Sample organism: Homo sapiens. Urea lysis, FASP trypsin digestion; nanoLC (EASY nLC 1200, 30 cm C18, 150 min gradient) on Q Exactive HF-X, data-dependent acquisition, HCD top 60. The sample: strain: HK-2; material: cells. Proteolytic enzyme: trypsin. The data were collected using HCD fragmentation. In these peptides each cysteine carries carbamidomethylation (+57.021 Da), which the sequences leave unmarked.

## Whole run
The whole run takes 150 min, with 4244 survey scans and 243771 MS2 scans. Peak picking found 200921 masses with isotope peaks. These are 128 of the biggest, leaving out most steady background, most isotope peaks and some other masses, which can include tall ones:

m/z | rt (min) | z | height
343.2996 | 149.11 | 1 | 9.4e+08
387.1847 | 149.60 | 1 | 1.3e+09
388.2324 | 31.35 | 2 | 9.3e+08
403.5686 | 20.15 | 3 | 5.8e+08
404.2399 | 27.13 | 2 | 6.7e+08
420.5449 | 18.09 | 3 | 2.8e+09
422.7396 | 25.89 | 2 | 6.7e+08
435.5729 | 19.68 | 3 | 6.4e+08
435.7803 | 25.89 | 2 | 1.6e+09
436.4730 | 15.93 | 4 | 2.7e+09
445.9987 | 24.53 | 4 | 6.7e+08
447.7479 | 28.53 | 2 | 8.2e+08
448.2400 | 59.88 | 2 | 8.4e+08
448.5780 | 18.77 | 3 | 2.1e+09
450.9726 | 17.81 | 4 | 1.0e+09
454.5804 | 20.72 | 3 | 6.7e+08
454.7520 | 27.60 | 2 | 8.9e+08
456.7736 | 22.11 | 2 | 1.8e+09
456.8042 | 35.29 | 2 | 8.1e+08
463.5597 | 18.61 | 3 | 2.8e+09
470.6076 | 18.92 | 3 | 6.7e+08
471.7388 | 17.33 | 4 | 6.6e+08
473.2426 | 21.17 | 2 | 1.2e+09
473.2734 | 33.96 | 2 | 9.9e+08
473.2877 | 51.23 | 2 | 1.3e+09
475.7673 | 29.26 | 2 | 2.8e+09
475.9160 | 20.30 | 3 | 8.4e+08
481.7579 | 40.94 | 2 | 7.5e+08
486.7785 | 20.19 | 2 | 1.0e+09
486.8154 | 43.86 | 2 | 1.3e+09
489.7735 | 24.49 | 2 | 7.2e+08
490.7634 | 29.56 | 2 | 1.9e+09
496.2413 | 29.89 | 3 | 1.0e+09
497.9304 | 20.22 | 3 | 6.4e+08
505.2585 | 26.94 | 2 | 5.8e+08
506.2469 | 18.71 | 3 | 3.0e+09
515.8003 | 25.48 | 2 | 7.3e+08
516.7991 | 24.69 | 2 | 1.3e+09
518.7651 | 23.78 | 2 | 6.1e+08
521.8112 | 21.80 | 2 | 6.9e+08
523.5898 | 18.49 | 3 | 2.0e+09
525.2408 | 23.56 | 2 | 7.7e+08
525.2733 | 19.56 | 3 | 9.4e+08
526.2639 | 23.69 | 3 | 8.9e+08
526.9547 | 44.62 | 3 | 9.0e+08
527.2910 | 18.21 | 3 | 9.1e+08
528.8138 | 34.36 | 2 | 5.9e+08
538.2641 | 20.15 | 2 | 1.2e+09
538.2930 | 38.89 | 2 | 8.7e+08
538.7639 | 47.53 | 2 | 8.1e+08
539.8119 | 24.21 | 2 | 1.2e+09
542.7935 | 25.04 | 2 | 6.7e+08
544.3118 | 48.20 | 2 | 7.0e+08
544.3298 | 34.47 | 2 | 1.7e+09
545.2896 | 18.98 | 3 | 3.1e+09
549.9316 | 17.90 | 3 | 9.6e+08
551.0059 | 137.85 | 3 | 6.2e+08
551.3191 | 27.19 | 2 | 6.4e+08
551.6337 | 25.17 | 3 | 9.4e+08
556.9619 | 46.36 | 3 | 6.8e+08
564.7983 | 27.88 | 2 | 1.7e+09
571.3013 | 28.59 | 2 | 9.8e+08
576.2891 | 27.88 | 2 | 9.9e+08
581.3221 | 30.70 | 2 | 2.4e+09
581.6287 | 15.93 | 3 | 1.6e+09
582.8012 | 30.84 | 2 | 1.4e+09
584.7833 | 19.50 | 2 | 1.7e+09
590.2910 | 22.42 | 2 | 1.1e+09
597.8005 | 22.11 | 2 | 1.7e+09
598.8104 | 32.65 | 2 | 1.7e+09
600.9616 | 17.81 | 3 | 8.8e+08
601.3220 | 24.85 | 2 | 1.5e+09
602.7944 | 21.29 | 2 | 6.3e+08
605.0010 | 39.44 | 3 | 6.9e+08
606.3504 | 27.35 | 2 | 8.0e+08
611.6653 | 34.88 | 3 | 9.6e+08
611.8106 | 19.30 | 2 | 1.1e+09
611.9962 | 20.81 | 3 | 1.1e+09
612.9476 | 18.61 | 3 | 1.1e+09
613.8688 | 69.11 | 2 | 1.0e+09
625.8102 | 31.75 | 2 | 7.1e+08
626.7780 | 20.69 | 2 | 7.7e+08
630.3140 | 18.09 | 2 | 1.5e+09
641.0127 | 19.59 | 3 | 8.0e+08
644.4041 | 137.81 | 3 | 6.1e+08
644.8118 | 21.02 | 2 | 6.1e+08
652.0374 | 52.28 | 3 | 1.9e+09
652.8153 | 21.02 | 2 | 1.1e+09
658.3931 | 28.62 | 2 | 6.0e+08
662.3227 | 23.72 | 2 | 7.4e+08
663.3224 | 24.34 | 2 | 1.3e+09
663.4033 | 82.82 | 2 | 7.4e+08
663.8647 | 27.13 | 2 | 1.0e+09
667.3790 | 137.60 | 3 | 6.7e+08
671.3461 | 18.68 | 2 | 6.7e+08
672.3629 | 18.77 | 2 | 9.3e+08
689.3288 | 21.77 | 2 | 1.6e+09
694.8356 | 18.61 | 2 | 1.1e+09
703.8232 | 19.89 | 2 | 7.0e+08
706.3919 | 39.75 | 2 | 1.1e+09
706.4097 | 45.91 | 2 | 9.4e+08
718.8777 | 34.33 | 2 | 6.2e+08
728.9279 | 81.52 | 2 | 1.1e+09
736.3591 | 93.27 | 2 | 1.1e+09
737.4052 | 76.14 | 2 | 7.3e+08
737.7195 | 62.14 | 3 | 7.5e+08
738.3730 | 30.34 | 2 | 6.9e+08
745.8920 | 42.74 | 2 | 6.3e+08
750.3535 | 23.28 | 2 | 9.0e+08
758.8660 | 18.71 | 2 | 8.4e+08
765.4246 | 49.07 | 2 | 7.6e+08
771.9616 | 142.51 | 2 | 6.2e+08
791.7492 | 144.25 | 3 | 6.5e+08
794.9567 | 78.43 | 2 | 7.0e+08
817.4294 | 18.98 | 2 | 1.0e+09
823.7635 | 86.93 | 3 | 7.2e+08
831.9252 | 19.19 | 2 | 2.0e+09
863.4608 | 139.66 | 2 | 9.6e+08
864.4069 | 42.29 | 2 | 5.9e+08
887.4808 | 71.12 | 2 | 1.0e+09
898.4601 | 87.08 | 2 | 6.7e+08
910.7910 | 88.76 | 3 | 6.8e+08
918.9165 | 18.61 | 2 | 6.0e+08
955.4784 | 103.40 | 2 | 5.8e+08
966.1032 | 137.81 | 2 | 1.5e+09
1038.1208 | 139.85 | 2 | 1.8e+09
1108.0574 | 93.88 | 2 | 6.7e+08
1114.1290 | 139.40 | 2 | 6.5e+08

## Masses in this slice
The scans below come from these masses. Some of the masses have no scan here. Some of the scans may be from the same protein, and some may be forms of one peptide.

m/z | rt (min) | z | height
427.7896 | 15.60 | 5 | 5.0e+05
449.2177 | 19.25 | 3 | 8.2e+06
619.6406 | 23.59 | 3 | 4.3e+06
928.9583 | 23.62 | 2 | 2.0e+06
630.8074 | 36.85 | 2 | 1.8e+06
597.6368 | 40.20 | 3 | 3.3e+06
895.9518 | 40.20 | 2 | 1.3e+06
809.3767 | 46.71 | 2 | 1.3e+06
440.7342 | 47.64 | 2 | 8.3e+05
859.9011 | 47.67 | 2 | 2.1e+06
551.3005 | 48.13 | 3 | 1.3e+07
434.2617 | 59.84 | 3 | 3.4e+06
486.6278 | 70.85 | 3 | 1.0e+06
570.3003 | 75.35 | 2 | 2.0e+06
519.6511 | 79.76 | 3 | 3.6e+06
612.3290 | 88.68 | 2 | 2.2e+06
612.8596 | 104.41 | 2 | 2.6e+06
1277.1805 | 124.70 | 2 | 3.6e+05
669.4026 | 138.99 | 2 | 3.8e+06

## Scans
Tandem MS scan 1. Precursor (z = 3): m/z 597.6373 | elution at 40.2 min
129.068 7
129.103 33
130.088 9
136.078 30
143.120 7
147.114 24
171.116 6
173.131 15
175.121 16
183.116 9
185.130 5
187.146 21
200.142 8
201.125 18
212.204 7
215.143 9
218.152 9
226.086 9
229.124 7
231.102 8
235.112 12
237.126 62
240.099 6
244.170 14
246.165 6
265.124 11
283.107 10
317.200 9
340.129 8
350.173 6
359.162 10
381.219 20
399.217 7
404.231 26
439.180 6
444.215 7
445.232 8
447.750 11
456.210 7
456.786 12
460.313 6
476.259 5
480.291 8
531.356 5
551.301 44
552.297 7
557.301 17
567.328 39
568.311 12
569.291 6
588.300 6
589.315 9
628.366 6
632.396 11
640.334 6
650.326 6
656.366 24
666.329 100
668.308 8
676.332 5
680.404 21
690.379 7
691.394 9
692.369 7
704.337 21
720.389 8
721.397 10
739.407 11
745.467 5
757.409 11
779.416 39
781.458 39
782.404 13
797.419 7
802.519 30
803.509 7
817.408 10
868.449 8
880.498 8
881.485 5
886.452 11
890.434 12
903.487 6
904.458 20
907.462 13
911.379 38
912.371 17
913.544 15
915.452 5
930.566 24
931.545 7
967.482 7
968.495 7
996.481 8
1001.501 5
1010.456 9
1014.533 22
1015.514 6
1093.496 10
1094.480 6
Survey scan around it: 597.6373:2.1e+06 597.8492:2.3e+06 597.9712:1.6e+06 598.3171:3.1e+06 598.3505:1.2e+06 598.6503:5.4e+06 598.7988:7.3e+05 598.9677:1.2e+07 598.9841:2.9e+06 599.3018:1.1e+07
Peptide call: DWHQTGGEVTISVYAK
Estimated confidence: 99%
Source protein: Cysteine and histidine-rich domain-containing protein 1 (CHORDC1, Q9UHD1)
Fragment annotation:
129.103 y(1)-18
130.088 y(1)-17
136.078 imm(Y)
147.114 y(1)
200.142 y(2)-18
201.125 y(2)-17
218.152 y(2)
381.219 y(3)
439.180 b(3)
480.291 y(4)
567.328 y(5)
680.404 y(6)
781.458 y(7)
911.379 b(8)
1010.456 b(9)
1093.496 b(10)-18
1094.480 b(10)-17

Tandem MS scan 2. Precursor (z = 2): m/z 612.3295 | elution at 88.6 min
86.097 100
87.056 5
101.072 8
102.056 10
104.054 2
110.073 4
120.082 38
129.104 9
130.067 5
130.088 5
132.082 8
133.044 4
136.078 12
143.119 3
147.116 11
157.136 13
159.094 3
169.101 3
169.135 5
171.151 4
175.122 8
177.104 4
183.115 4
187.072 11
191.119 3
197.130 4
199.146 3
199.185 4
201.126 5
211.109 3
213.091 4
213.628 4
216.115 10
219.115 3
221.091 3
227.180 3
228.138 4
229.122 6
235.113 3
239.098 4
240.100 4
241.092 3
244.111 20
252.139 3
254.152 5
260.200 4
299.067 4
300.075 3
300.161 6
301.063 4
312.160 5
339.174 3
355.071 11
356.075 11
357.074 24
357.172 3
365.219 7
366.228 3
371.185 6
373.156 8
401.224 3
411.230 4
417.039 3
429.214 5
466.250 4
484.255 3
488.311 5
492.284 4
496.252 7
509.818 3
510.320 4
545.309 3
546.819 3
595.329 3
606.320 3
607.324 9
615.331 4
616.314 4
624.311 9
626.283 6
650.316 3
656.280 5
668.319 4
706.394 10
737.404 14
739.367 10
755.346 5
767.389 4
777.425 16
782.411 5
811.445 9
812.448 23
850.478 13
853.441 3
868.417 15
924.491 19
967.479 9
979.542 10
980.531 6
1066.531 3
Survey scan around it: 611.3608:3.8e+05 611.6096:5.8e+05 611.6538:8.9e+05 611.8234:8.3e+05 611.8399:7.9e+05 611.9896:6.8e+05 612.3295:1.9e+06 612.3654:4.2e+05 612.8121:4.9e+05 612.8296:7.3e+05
Peptide call: EGIFAVDTMLK
Estimated confidence: 99%
Source protein: E3 ubiquitin-protein ligase TRIP12 (TRIP12, Q14669)
Fragment annotation:
86.097 imm(L/I)
102.056 a(1)
104.054 imm(M)
120.082 imm(F)
129.104 y(1)-18
130.088 y(1)-17
147.116 y(1)
187.072 b(2)
260.200 y(2)
300.161 b(3)
429.214 b(4)-18
492.284 y(4)
607.324 y(5)
706.394 y(6)
777.425 y(7)
924.491 y(8)

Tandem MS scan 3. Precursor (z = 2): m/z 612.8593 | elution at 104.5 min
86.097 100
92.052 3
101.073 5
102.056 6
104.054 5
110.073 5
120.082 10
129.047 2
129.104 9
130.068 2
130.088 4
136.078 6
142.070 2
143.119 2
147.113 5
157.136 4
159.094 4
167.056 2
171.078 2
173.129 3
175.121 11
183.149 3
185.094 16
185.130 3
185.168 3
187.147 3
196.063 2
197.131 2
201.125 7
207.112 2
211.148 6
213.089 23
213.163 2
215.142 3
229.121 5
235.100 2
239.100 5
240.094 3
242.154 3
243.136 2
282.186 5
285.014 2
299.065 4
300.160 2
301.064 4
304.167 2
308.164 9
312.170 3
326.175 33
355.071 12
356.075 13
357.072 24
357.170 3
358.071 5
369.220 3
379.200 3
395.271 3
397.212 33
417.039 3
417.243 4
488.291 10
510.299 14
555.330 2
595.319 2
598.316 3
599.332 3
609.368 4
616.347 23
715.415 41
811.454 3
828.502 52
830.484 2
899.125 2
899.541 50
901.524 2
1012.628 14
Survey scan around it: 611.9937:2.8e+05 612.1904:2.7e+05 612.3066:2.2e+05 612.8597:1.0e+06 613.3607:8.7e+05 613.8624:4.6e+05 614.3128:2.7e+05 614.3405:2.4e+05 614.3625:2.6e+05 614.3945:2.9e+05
Peptide call: DPLALVQAIER
Estimated confidence: 99%
Source protein: E3 ubiquitin-protein ligase TRIP12 (TRIP12, Q14669)
Fragment annotation:
86.097 imm(L/I)
101.073 imm(Q)
102.056 imm(E)
157.136 int. LA-28
175.121 y(1)
185.094 a(2)
185.130 int. LA
185.168 int. LV-28
211.148 int. PL
213.089 b(2)
213.163 int. LV
215.142 int. IE-28
243.136 int. IE
282.186 int. PLA
300.160 y(5)-17^2
304.167 y(2)
308.164 b(3)-18
326.175 b(3)
369.220 a(4)
379.200 b(4)-18
395.271 int. PLAL
397.212 b(4)
488.291 y(4)
510.299 b(5)
609.368 b(6)
616.347 y(5)
715.415 y(6)
828.502 y(7)
899.541 y(8)
1012.628 y(9)

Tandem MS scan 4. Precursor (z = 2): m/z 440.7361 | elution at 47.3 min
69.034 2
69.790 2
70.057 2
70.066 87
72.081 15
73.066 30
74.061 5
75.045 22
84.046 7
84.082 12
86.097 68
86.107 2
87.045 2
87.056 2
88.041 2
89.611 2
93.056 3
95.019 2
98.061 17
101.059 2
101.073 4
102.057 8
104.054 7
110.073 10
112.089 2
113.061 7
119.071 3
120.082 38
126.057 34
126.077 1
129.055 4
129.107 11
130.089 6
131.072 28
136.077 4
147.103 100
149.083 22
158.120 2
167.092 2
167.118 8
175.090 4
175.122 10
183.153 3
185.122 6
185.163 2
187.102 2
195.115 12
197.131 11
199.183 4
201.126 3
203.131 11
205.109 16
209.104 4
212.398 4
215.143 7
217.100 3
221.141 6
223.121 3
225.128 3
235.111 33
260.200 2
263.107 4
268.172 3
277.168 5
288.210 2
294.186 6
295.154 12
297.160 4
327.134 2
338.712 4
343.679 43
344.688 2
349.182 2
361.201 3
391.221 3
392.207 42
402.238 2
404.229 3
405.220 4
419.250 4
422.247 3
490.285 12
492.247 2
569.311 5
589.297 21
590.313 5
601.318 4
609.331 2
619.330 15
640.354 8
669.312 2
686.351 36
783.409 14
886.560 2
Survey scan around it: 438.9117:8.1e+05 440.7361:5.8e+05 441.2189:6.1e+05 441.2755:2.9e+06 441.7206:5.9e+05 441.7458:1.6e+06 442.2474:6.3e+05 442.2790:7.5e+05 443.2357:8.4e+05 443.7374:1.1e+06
Peptide call: PPPPMWR
Estimated confidence: 99%
Source protein: RNA-binding protein with serine-rich domain 1 (RNPS1, Q15287)
Fragment annotation:
70.066 imm(P)
104.054 imm(M)
112.089 imm(R-17)
167.118 a(2)
175.122 y(1)
195.115 b(2)
295.154 y(4)^2
343.679 y(5)^2
361.201 y(2)
392.207 y(6)^2
492.247 y(3)
589.297 y(4)
686.351 y(5)
783.409 y(6)

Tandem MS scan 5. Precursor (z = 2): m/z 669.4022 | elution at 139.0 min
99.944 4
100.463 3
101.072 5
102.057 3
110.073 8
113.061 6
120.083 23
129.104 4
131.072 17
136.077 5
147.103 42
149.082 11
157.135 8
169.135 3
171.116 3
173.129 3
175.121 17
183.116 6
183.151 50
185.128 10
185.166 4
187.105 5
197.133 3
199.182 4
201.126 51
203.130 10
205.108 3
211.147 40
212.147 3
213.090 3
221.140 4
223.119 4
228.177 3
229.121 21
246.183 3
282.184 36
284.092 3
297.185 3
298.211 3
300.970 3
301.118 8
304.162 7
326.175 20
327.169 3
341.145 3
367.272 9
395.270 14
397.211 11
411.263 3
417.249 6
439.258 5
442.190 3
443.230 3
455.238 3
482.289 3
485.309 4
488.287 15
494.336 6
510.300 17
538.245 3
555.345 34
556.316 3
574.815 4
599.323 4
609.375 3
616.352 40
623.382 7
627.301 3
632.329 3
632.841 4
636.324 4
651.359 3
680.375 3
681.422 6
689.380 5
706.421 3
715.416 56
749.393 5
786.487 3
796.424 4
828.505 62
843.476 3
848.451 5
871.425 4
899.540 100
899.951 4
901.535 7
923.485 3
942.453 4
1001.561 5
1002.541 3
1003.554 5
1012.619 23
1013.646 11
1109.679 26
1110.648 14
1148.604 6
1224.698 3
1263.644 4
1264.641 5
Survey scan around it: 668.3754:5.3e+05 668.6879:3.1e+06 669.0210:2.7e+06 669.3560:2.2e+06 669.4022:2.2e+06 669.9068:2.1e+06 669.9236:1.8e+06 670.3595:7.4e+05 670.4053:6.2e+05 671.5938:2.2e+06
Compared with scan 3, this peptide measures about 113.09 Da heavier. The peaks in common include scan 3's y(1), y(2), y(4), y(5), y(6), y(7), y(8) and y(9). Shifted by that mass: scan 3's b(2) to 326.175 (b(3) here), b(3) to 439.258 (b(4) here), b(4) to 510.300 (b(5) here), b(5) to 623.382 (b(6) here).
Peptide call: IDPLALVQAIER
Estimated confidence: 99%
Source protein: E3 ubiquitin-protein ligase TRIP12 (TRIP12, Q14669)
Fragment annotation:
101.072 imm(Q)
102.057 imm(E)
175.121 y(1)
183.151 int. PL-28
201.126 a(2)
211.147 int. PL
213.090 int. DP
229.121 b(2)
282.184 int. PLA
304.162 y(2)
326.175 b(3)
395.270 int. PLAL
397.211 int. DPLA
411.263 a(4)
417.249 y(3)
439.258 b(4)
488.287 y(4)
494.336 int. PLALV
510.300 b(5)
555.345 y(10)^2
599.323 y(5)-17
616.352 y(5)
623.382 b(6)
715.416 y(6)
828.505 y(7)
899.540 y(8)
1012.619 y(9)
1109.679 y(10)
1224.698 y(11)

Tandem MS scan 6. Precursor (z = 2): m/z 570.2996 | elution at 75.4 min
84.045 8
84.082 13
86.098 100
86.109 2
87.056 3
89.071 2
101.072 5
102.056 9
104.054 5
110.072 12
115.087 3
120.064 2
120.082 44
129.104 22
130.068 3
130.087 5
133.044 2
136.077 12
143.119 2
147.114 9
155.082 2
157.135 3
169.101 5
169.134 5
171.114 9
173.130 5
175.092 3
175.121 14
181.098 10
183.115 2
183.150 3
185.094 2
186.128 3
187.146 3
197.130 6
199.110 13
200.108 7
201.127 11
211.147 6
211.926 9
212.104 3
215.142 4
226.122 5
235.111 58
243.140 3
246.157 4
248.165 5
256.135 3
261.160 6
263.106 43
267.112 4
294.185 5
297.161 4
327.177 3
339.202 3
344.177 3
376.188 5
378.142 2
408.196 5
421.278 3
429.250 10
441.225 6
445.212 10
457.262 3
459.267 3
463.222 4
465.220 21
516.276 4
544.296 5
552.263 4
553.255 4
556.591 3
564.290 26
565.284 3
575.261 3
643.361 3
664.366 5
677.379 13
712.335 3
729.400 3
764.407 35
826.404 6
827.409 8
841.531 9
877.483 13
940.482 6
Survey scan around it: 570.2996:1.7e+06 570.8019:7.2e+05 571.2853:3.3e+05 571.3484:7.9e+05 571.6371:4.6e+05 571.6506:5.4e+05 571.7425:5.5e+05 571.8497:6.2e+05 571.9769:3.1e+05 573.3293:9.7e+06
Peptide call: DFLSIVGCTK
Estimated confidence: 99%
Source protein: Cysteine and histidine-rich domain-containing protein 1 (CHORDC1, Q9UHD1)
Fragment annotation:
84.082 imm(K-17)
86.098 imm(L/I)
120.082 imm(F)
129.104 y(1)-18
130.087 y(1)-17
133.044 imm(C(cam))
147.114 y(1)
173.130 int. LS-28
183.115 int. LS-18
201.127 int. LS
235.111 a(2)
248.165 y(2)
263.106 b(2)
376.188 b(3)
408.196 y(3)
445.212 b(4)-18
463.222 b(4)
465.220 y(4)
564.290 y(5)
677.379 y(6)
764.407 y(7)
877.483 y(8)

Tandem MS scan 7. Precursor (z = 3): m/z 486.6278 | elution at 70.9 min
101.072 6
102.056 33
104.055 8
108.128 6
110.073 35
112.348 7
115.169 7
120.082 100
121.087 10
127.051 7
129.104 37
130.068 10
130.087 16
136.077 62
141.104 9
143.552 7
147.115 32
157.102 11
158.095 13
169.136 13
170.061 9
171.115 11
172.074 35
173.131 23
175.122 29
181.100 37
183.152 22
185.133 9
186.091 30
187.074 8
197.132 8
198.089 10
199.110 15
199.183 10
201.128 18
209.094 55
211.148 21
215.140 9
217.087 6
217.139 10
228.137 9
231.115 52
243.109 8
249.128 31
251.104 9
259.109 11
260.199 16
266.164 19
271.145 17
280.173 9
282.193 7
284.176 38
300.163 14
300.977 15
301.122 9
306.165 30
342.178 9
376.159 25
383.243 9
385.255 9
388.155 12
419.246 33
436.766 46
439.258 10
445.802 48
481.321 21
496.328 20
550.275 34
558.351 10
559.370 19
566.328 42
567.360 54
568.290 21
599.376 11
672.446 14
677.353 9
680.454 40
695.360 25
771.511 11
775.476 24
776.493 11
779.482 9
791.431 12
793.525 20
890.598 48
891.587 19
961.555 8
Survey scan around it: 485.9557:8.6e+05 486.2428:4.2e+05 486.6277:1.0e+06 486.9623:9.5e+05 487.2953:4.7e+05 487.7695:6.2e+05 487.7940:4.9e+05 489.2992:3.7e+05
Peptide call: EPVGNAPLLALVHK
Estimated confidence: 99%
Source protein: E3 ubiquitin-protein ligase TRIP12 (TRIP12, Q14669)
Fragment annotation:
102.056 a(1)
110.073 imm(H)
129.104 y(1)-18
130.087 y(1)-17
147.115 y(1)
199.110 a(2)
209.094 b(2)-18
266.164 y(2)-18
271.145 int. VGN
284.176 y(2)
383.243 y(3)
445.802 y(8)^2
481.321 y(9)^2
496.328 y(4)
550.275 b(6)-18
567.360 y(5)
568.290 b(6)
680.454 y(6)
776.493 y(7)-17
793.525 y(7)
890.598 y(8)

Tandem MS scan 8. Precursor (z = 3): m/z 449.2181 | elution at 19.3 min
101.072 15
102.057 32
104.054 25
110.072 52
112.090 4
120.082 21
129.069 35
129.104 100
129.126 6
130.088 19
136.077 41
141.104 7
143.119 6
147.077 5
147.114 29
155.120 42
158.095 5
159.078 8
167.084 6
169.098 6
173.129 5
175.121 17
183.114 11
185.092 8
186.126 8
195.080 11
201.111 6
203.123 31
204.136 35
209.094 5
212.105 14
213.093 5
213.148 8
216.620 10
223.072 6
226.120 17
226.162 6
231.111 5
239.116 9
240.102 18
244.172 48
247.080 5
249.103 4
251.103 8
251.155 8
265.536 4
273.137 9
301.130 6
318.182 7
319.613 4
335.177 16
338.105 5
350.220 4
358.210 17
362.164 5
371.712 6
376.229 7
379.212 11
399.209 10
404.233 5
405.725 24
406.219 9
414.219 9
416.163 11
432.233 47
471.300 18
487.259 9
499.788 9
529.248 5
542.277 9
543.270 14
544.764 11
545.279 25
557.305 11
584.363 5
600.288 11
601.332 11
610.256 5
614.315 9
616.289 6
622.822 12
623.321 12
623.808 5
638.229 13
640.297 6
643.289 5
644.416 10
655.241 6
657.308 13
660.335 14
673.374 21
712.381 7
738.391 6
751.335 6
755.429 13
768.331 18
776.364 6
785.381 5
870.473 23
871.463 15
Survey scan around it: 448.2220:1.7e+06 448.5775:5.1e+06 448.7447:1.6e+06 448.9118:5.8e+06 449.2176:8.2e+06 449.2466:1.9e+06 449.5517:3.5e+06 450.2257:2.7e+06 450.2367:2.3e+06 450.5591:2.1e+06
Peptide call: EQDYHLQPMGK
Estimated confidence: 99%
Source protein: Anoctamin-6 (ANO6, Q4KMQ2)
Fragment annotation:
101.072 imm(Q)
102.057 a(1)
104.054 imm(M)
110.072 imm(H)
129.104 y(1)-18
130.088 y(1)-17
136.077 imm(Y)
147.114 y(1)
186.126 y(2)-18
204.136 y(2)
216.620 y(4)^2
240.102 b(2)-18
335.177 y(3)
379.212 int. HLQ
405.725 y(7)^2
414.219 y(4)-18
416.163 int. DYH
432.233 y(4)
487.259 y(8)^2
529.248 int. DYHL
542.277 int. YHLQ
543.270 y(5)-17
544.764 y(9)^2
600.288 y(10)-17^2
655.241 b(5)-18
673.374 y(6)
768.331 b(6)-18

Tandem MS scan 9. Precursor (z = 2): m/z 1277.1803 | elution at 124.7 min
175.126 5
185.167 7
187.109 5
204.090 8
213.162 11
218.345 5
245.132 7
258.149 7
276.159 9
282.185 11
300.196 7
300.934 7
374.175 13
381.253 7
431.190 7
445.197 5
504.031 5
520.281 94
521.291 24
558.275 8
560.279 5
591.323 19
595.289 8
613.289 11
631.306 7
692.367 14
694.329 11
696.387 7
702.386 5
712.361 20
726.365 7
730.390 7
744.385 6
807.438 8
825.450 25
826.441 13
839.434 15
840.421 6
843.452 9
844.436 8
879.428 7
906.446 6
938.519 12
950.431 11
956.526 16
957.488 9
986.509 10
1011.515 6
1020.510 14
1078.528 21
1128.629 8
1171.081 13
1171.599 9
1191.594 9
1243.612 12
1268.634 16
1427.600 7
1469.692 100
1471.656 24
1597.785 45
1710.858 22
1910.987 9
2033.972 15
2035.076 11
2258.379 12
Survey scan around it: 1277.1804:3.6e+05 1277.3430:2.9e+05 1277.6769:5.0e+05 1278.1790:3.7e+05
Peptide call: VLSVDESIIKPEQEFFTAPFEK
Estimated confidence: 99%
Source protein: Anoctamin-6 (ANO6, Q4KMQ2)
Fragment annotation:
185.167 a(2)
187.109 int. SV
213.162 b(2)
245.132 int. PF
258.149 y(2)-18
276.159 y(2)
282.185 b(3)-18
300.196 b(3)
374.175 int. PFE
381.253 b(4)-18
445.197 int. DESI
520.281 y(4)
591.323 y(5)
692.367 y(6)
712.361 b(7)-18
726.365 y(12)-18^2
825.450 b(8)-18
839.434 y(7)
843.452 b(8)
938.519 b(9)-18
956.526 b(9)
986.509 y(8)
1011.515 y(17)-18^2
1020.510 y(17)^2
1171.081 y(20)^2
1243.612 y(10)
1268.634 parent-17^2
1469.692 y(12)
1597.785 y(13)
1710.858 y(14)
1910.987 y(16)

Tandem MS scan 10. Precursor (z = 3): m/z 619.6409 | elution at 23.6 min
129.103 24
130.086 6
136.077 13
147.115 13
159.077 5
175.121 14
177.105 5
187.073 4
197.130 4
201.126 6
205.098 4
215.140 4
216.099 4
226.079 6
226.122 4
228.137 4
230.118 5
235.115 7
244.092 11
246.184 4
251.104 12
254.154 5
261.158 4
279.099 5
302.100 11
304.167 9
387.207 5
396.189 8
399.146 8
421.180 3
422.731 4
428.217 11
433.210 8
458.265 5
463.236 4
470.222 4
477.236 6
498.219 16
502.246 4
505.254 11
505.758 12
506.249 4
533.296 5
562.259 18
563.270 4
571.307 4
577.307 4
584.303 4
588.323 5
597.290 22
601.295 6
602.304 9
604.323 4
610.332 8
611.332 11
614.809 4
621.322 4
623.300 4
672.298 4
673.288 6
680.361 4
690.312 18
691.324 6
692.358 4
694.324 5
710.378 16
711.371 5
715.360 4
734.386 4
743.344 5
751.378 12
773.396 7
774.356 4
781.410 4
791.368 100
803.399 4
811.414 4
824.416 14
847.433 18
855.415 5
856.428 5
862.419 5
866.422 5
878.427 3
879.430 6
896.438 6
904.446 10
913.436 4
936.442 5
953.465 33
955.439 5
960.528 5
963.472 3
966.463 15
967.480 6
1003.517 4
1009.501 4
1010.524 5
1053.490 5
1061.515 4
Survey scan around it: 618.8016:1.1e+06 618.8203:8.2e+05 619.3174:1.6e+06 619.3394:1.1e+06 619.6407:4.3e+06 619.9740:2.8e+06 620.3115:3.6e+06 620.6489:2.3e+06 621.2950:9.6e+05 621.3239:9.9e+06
Peptide call: CTHVVINEITQEEER
Estimated confidence: 99%
Source protein: Anoctamin-6 (ANO6, Q4KMQ2)
Fragment annotation:
175.121 y(1)
304.167 y(2)
396.189 y(6)^2
399.146 b(3)
433.210 y(3)
470.222 a(4)
477.236 b(8)^2
498.219 b(4)
562.259 y(4)
584.303 b(10)^2
597.290 b(5)
672.298 y(5)-18
673.288 y(5)-17
680.361 y(11)^2
690.312 y(5)
692.358 b(6)-18
710.378 b(6)
791.368 y(6)
824.416 b(7)
904.446 y(7)
936.442 b(8)-17
953.465 b(8)

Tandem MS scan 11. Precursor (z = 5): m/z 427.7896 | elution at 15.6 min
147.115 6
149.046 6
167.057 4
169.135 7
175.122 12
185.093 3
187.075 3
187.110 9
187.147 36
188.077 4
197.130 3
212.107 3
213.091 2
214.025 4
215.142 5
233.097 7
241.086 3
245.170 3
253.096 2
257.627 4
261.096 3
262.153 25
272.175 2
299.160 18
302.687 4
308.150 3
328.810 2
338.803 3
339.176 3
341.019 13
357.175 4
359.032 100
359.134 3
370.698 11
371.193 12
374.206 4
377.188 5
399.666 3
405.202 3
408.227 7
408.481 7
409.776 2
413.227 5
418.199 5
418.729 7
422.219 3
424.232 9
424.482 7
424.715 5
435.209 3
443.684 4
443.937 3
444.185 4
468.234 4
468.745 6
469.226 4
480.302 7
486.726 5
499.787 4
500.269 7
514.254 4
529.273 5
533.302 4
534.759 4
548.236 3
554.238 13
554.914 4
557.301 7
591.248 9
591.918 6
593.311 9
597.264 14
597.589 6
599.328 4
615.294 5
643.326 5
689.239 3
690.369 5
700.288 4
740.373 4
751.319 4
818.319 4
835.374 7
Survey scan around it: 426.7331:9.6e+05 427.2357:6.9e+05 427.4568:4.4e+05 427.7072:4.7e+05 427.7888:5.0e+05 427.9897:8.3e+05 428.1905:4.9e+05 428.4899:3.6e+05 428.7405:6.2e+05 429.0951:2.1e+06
Peptide call: TLMECCRPDHGYTHDSR
Estimated confidence: 99%
Source protein: E3 ubiquitin-protein ligase TRIP12 (TRIP12, Q14669)
Fragment annotation:
175.122 y(1)
187.147 a(2)
197.130 b(2)-18
215.142 b(2)
257.627 y(4)^2
262.153 y(2)
308.150 y(5)^2
377.188 y(3)
418.199 y(7)^2
486.726 y(8)^2
514.254 y(4)
554.238 y(13)^3
615.294 y(5)
835.374 y(7)

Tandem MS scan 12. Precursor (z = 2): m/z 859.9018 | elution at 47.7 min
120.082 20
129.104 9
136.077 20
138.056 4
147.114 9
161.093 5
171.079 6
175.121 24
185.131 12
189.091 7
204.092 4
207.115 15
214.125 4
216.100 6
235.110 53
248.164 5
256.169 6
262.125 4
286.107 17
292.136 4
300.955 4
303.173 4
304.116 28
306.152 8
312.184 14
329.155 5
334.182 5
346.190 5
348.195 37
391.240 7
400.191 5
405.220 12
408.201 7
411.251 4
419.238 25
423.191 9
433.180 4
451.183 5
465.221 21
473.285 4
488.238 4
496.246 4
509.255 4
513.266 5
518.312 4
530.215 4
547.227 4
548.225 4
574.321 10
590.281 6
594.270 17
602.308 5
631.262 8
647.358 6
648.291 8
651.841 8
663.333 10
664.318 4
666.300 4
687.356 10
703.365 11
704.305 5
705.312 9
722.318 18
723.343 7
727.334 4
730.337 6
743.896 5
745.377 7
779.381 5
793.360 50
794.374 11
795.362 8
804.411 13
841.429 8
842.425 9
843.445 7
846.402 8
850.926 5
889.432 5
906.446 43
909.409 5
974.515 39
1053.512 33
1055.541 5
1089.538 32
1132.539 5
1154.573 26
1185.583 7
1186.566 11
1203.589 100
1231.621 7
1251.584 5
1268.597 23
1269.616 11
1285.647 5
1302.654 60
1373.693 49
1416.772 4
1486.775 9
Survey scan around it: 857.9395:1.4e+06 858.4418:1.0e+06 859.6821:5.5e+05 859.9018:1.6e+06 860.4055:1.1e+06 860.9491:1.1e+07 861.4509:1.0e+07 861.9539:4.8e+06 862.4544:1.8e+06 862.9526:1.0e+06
Peptide call: TSDFNTFLAQEGCTK
Estimated confidence: 99%
Source protein: Cysteine and histidine-rich domain-containing protein 1 (CHORDC1, Q9UHD1)
Fragment annotation:
120.082 imm(F)
129.104 y(1)-18
147.114 y(1)
161.093 a(2)
171.079 b(2)-18
189.091 b(2)
248.164 y(2)
286.107 b(3)-18
304.116 b(3)
408.201 y(3)
423.191 a(4)
433.180 b(4)-18
451.183 b(4)
465.221 y(4)
547.227 b(5)-18
594.270 y(5)
704.305 y(6)-18
722.318 y(6)
793.360 y(7)
889.432 y(8)-17
906.446 y(8)
909.409 b(8)-17
1053.512 y(9)
1154.573 y(10)
1251.584 y(11)-17
1268.597 y(11)

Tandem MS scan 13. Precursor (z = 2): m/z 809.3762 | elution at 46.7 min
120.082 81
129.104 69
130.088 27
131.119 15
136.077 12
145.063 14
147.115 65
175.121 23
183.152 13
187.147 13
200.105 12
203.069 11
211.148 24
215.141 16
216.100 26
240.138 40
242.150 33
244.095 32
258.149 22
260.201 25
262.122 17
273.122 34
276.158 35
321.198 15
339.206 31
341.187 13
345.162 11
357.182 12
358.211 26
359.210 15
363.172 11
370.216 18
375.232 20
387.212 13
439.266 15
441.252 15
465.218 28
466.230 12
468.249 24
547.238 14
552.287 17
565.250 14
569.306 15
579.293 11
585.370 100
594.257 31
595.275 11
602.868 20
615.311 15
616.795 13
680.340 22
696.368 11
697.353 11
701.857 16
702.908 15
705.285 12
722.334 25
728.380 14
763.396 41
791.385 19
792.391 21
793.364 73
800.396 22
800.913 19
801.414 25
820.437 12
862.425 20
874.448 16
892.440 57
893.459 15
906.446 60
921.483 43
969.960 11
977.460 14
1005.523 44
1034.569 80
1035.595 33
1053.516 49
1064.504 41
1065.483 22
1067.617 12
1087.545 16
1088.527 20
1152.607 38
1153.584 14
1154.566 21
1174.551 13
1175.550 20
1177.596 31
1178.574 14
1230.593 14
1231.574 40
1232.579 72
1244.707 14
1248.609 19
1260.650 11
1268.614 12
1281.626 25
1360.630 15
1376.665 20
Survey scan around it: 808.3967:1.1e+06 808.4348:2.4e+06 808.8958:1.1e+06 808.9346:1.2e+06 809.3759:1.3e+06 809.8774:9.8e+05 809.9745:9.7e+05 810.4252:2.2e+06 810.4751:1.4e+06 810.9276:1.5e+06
Against scan 12, this peptide measures about 101.05 Da lighter. The peaks in common include scan 12's y(1), y(4), y(5), y(7), y(8), y(9), y(10) and y(11). Shifted by that mass: that scan's b(3) to 203.069 (b(2) here).
Peptide call: SDFNTFLAQEGCTK
Estimated confidence: 99%
Source protein: Cysteine and histidine-rich domain-containing protein 1 (CHORDC1, Q9UHD1)
Fragment annotation:
120.082 imm(F)
129.104 y(1)-18
130.088 y(1)-17
147.115 y(1)
203.069 b(2)
465.218 y(4)
594.257 y(5)
793.364 y(7)
906.446 y(8)
1053.516 y(9)
1154.566 y(10)
1268.614 y(11)

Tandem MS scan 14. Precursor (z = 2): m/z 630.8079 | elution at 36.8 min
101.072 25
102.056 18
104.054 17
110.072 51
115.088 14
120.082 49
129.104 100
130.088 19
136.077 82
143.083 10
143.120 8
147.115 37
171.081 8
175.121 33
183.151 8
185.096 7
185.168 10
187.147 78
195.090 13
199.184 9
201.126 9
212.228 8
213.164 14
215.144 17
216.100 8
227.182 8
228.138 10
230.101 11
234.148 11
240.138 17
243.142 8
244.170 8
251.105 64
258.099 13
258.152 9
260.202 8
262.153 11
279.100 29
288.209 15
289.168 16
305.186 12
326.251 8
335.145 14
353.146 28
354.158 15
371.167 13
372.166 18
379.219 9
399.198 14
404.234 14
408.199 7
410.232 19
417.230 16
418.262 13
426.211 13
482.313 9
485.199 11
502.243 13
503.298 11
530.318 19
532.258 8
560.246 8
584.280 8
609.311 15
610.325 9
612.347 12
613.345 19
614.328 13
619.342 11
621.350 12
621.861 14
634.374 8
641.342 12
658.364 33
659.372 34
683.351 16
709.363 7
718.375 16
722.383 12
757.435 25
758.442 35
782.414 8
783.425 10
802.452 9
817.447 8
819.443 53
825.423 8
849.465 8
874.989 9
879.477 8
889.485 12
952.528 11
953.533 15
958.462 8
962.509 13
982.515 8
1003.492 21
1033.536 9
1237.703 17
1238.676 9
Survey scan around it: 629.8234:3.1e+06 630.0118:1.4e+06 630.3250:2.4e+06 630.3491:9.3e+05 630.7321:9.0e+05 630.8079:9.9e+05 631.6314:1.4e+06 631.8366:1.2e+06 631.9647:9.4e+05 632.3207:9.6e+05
Peptide call: DYYPINSNFK
Estimated confidence: 85%
Other possibilities: something else - 15%
Source protein: Electrogenic sodium bicarbonate cotransporter 1 (SLC4A4, Q9Y6R1)
Fragment annotation:
120.082 imm(F)
129.104 y(1)-18
130.088 y(1)-17
136.077 imm(Y)
147.115 y(1)
251.105 a(2)
279.100 b(2)
410.232 y(7)^2
609.311 y(5)
722.383 y(6)
819.443 y(7)
982.515 y(8)

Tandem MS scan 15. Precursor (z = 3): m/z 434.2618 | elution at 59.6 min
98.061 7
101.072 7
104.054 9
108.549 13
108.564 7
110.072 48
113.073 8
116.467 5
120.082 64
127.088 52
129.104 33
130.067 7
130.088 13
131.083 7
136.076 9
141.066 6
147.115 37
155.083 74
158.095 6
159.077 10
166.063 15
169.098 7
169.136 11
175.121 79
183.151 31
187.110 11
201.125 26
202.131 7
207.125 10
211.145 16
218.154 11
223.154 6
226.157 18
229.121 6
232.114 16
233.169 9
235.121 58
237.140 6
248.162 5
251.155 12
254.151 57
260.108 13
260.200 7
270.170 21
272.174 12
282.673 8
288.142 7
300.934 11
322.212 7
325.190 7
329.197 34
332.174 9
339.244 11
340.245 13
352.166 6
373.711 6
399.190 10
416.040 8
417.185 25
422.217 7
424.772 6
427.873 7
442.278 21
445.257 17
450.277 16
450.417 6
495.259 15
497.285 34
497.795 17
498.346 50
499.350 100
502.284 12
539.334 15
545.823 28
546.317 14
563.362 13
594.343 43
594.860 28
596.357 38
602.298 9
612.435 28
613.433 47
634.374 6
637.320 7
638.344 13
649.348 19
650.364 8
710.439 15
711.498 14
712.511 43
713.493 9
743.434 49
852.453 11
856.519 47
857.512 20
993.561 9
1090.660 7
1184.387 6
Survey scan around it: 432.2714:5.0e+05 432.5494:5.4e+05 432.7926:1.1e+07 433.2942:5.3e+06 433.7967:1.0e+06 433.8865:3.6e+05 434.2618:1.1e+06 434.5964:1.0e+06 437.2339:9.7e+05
Peptide call: LPPHLFGPLGPR
Estimated confidence: 99%
Source protein: E3 ubiquitin-protein ligase TRIP12 (TRIP12, Q14669)
Fragment annotation:
110.072 imm(H)
120.082 imm(F)
158.095 y(1)-17
175.121 y(1)
183.151 a(2)
211.145 b(2)
270.170 y(5)^2
272.174 y(2)
325.190 int. GPLG
329.197 y(3)
332.174 int. PPH
442.278 y(4)
445.257 b(4)
497.285 y(9)^2
539.334 y(5)
545.823 y(10)^2
594.343 y(11)^2
596.357 y(6)
649.348 int. PPHLFG
743.434 y(7)
856.519 y(8)
993.561 y(9)

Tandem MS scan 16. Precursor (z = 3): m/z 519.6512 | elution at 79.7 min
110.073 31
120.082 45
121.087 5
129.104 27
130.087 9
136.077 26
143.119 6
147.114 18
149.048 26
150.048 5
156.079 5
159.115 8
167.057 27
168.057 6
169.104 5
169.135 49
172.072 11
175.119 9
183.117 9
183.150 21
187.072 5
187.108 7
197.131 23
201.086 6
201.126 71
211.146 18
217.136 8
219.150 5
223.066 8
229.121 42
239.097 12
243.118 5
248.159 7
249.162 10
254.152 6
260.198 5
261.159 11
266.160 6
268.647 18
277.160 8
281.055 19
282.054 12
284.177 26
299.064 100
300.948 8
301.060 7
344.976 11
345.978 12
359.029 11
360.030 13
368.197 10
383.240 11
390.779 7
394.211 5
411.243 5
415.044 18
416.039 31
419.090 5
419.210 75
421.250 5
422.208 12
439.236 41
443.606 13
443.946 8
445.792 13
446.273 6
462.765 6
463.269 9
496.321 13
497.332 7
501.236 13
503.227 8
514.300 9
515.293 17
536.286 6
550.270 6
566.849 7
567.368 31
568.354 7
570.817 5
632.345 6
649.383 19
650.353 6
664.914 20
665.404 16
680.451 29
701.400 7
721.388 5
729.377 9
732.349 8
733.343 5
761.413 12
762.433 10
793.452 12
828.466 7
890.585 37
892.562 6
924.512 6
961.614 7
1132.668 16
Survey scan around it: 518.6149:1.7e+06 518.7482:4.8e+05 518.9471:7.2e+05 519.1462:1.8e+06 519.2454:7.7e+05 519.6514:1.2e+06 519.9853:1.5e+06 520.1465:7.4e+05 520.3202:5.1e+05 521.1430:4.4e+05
Relative to scan 7, the neutral mass is about 99.07 Da heavier. Recurring here: scan 7's y(1), y(2), y(3), y(4), y(5), y(6), y(8) and y(8)^2.
Peptide call: VEPVGNAPLLALVHK
Estimated confidence: 99%
Source protein: E3 ubiquitin-protein ligase TRIP12 (TRIP12, Q14669)
Fragment annotation:
110.073 imm(H)
129.104 y(1)-18
130.087 y(1)-17
147.114 y(1)
201.126 a(2)
229.121 b(2)
254.152 int. PVG
266.160 y(2)-18
284.177 y(2)
368.197 int. PVGN
383.240 y(3)
443.606 y(13)^3
445.792 y(8)^2
496.321 y(4)
536.286 int. PVGNAP
566.849 y(11)^2
567.368 y(5)
664.914 y(13)^2
680.451 y(6)
890.585 y(8)
961.614 y(9)
1132.668 y(11)

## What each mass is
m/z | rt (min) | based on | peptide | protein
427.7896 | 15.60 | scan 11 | TLMECCRPDHGYTHDSR | TRIP12
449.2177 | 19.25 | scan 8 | EQDYHLQPMGK | ANO6
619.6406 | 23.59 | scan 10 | CTHVVINEITQEEER | ANO6
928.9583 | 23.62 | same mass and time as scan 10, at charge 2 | CTHVVINEITQEEER | ANO6
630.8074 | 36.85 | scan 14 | DYYPINSNFK | SLC4A4
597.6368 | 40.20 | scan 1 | DWHQTGGEVTISVYAK | CHORDC1
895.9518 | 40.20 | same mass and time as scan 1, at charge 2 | DWHQTGGEVTISVYAK | CHORDC1
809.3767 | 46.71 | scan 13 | SDFNTFLAQEGCTK | CHORDC1
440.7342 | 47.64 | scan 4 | PPPPMWR | RNPS1
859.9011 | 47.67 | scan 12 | TSDFNTFLAQEGCTK | CHORDC1
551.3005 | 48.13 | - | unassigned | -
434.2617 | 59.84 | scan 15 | LPPHLFGPLGPR | TRIP12
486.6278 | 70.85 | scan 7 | EPVGNAPLLALVHK | TRIP12
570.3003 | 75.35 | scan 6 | DFLSIVGCTK | CHORDC1
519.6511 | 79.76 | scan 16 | VEPVGNAPLLALVHK | TRIP12
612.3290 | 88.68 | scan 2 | EGIFAVDTMLK | TRIP12
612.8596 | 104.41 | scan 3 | DPLALVQAIER | TRIP12
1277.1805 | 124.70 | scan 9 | VLSVDESIIKPEQEFFTAPFEK | ANO6
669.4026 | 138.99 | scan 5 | IDPLALVQAIER | TRIP12

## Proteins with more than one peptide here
- Scans 1, 6, 12 and 13: 4 peptides of Cysteine and histidine-rich domain-containing protein 1 (CHORDC1, Q9UHD1). These scans cover residues 52-61, 199-213 and 233-248 of its 332 residues.
- Scans 2, 3, 5, 7, 11, 15 and 16: 7 peptides of E3 ubiquitin-protein ligase TRIP12 (TRIP12, Q14669). These scans cover residues 411-422, 741-751, 1207-1221, 1289-1300 and 1878-1894 of its 1992 residues.
- Scans 8, 9 and 10: 3 peptides of Anoctamin-6 (ANO6, Q4KMQ2). These scans cover residues 167-188, 426-440 and 650-660 of its 910 residues.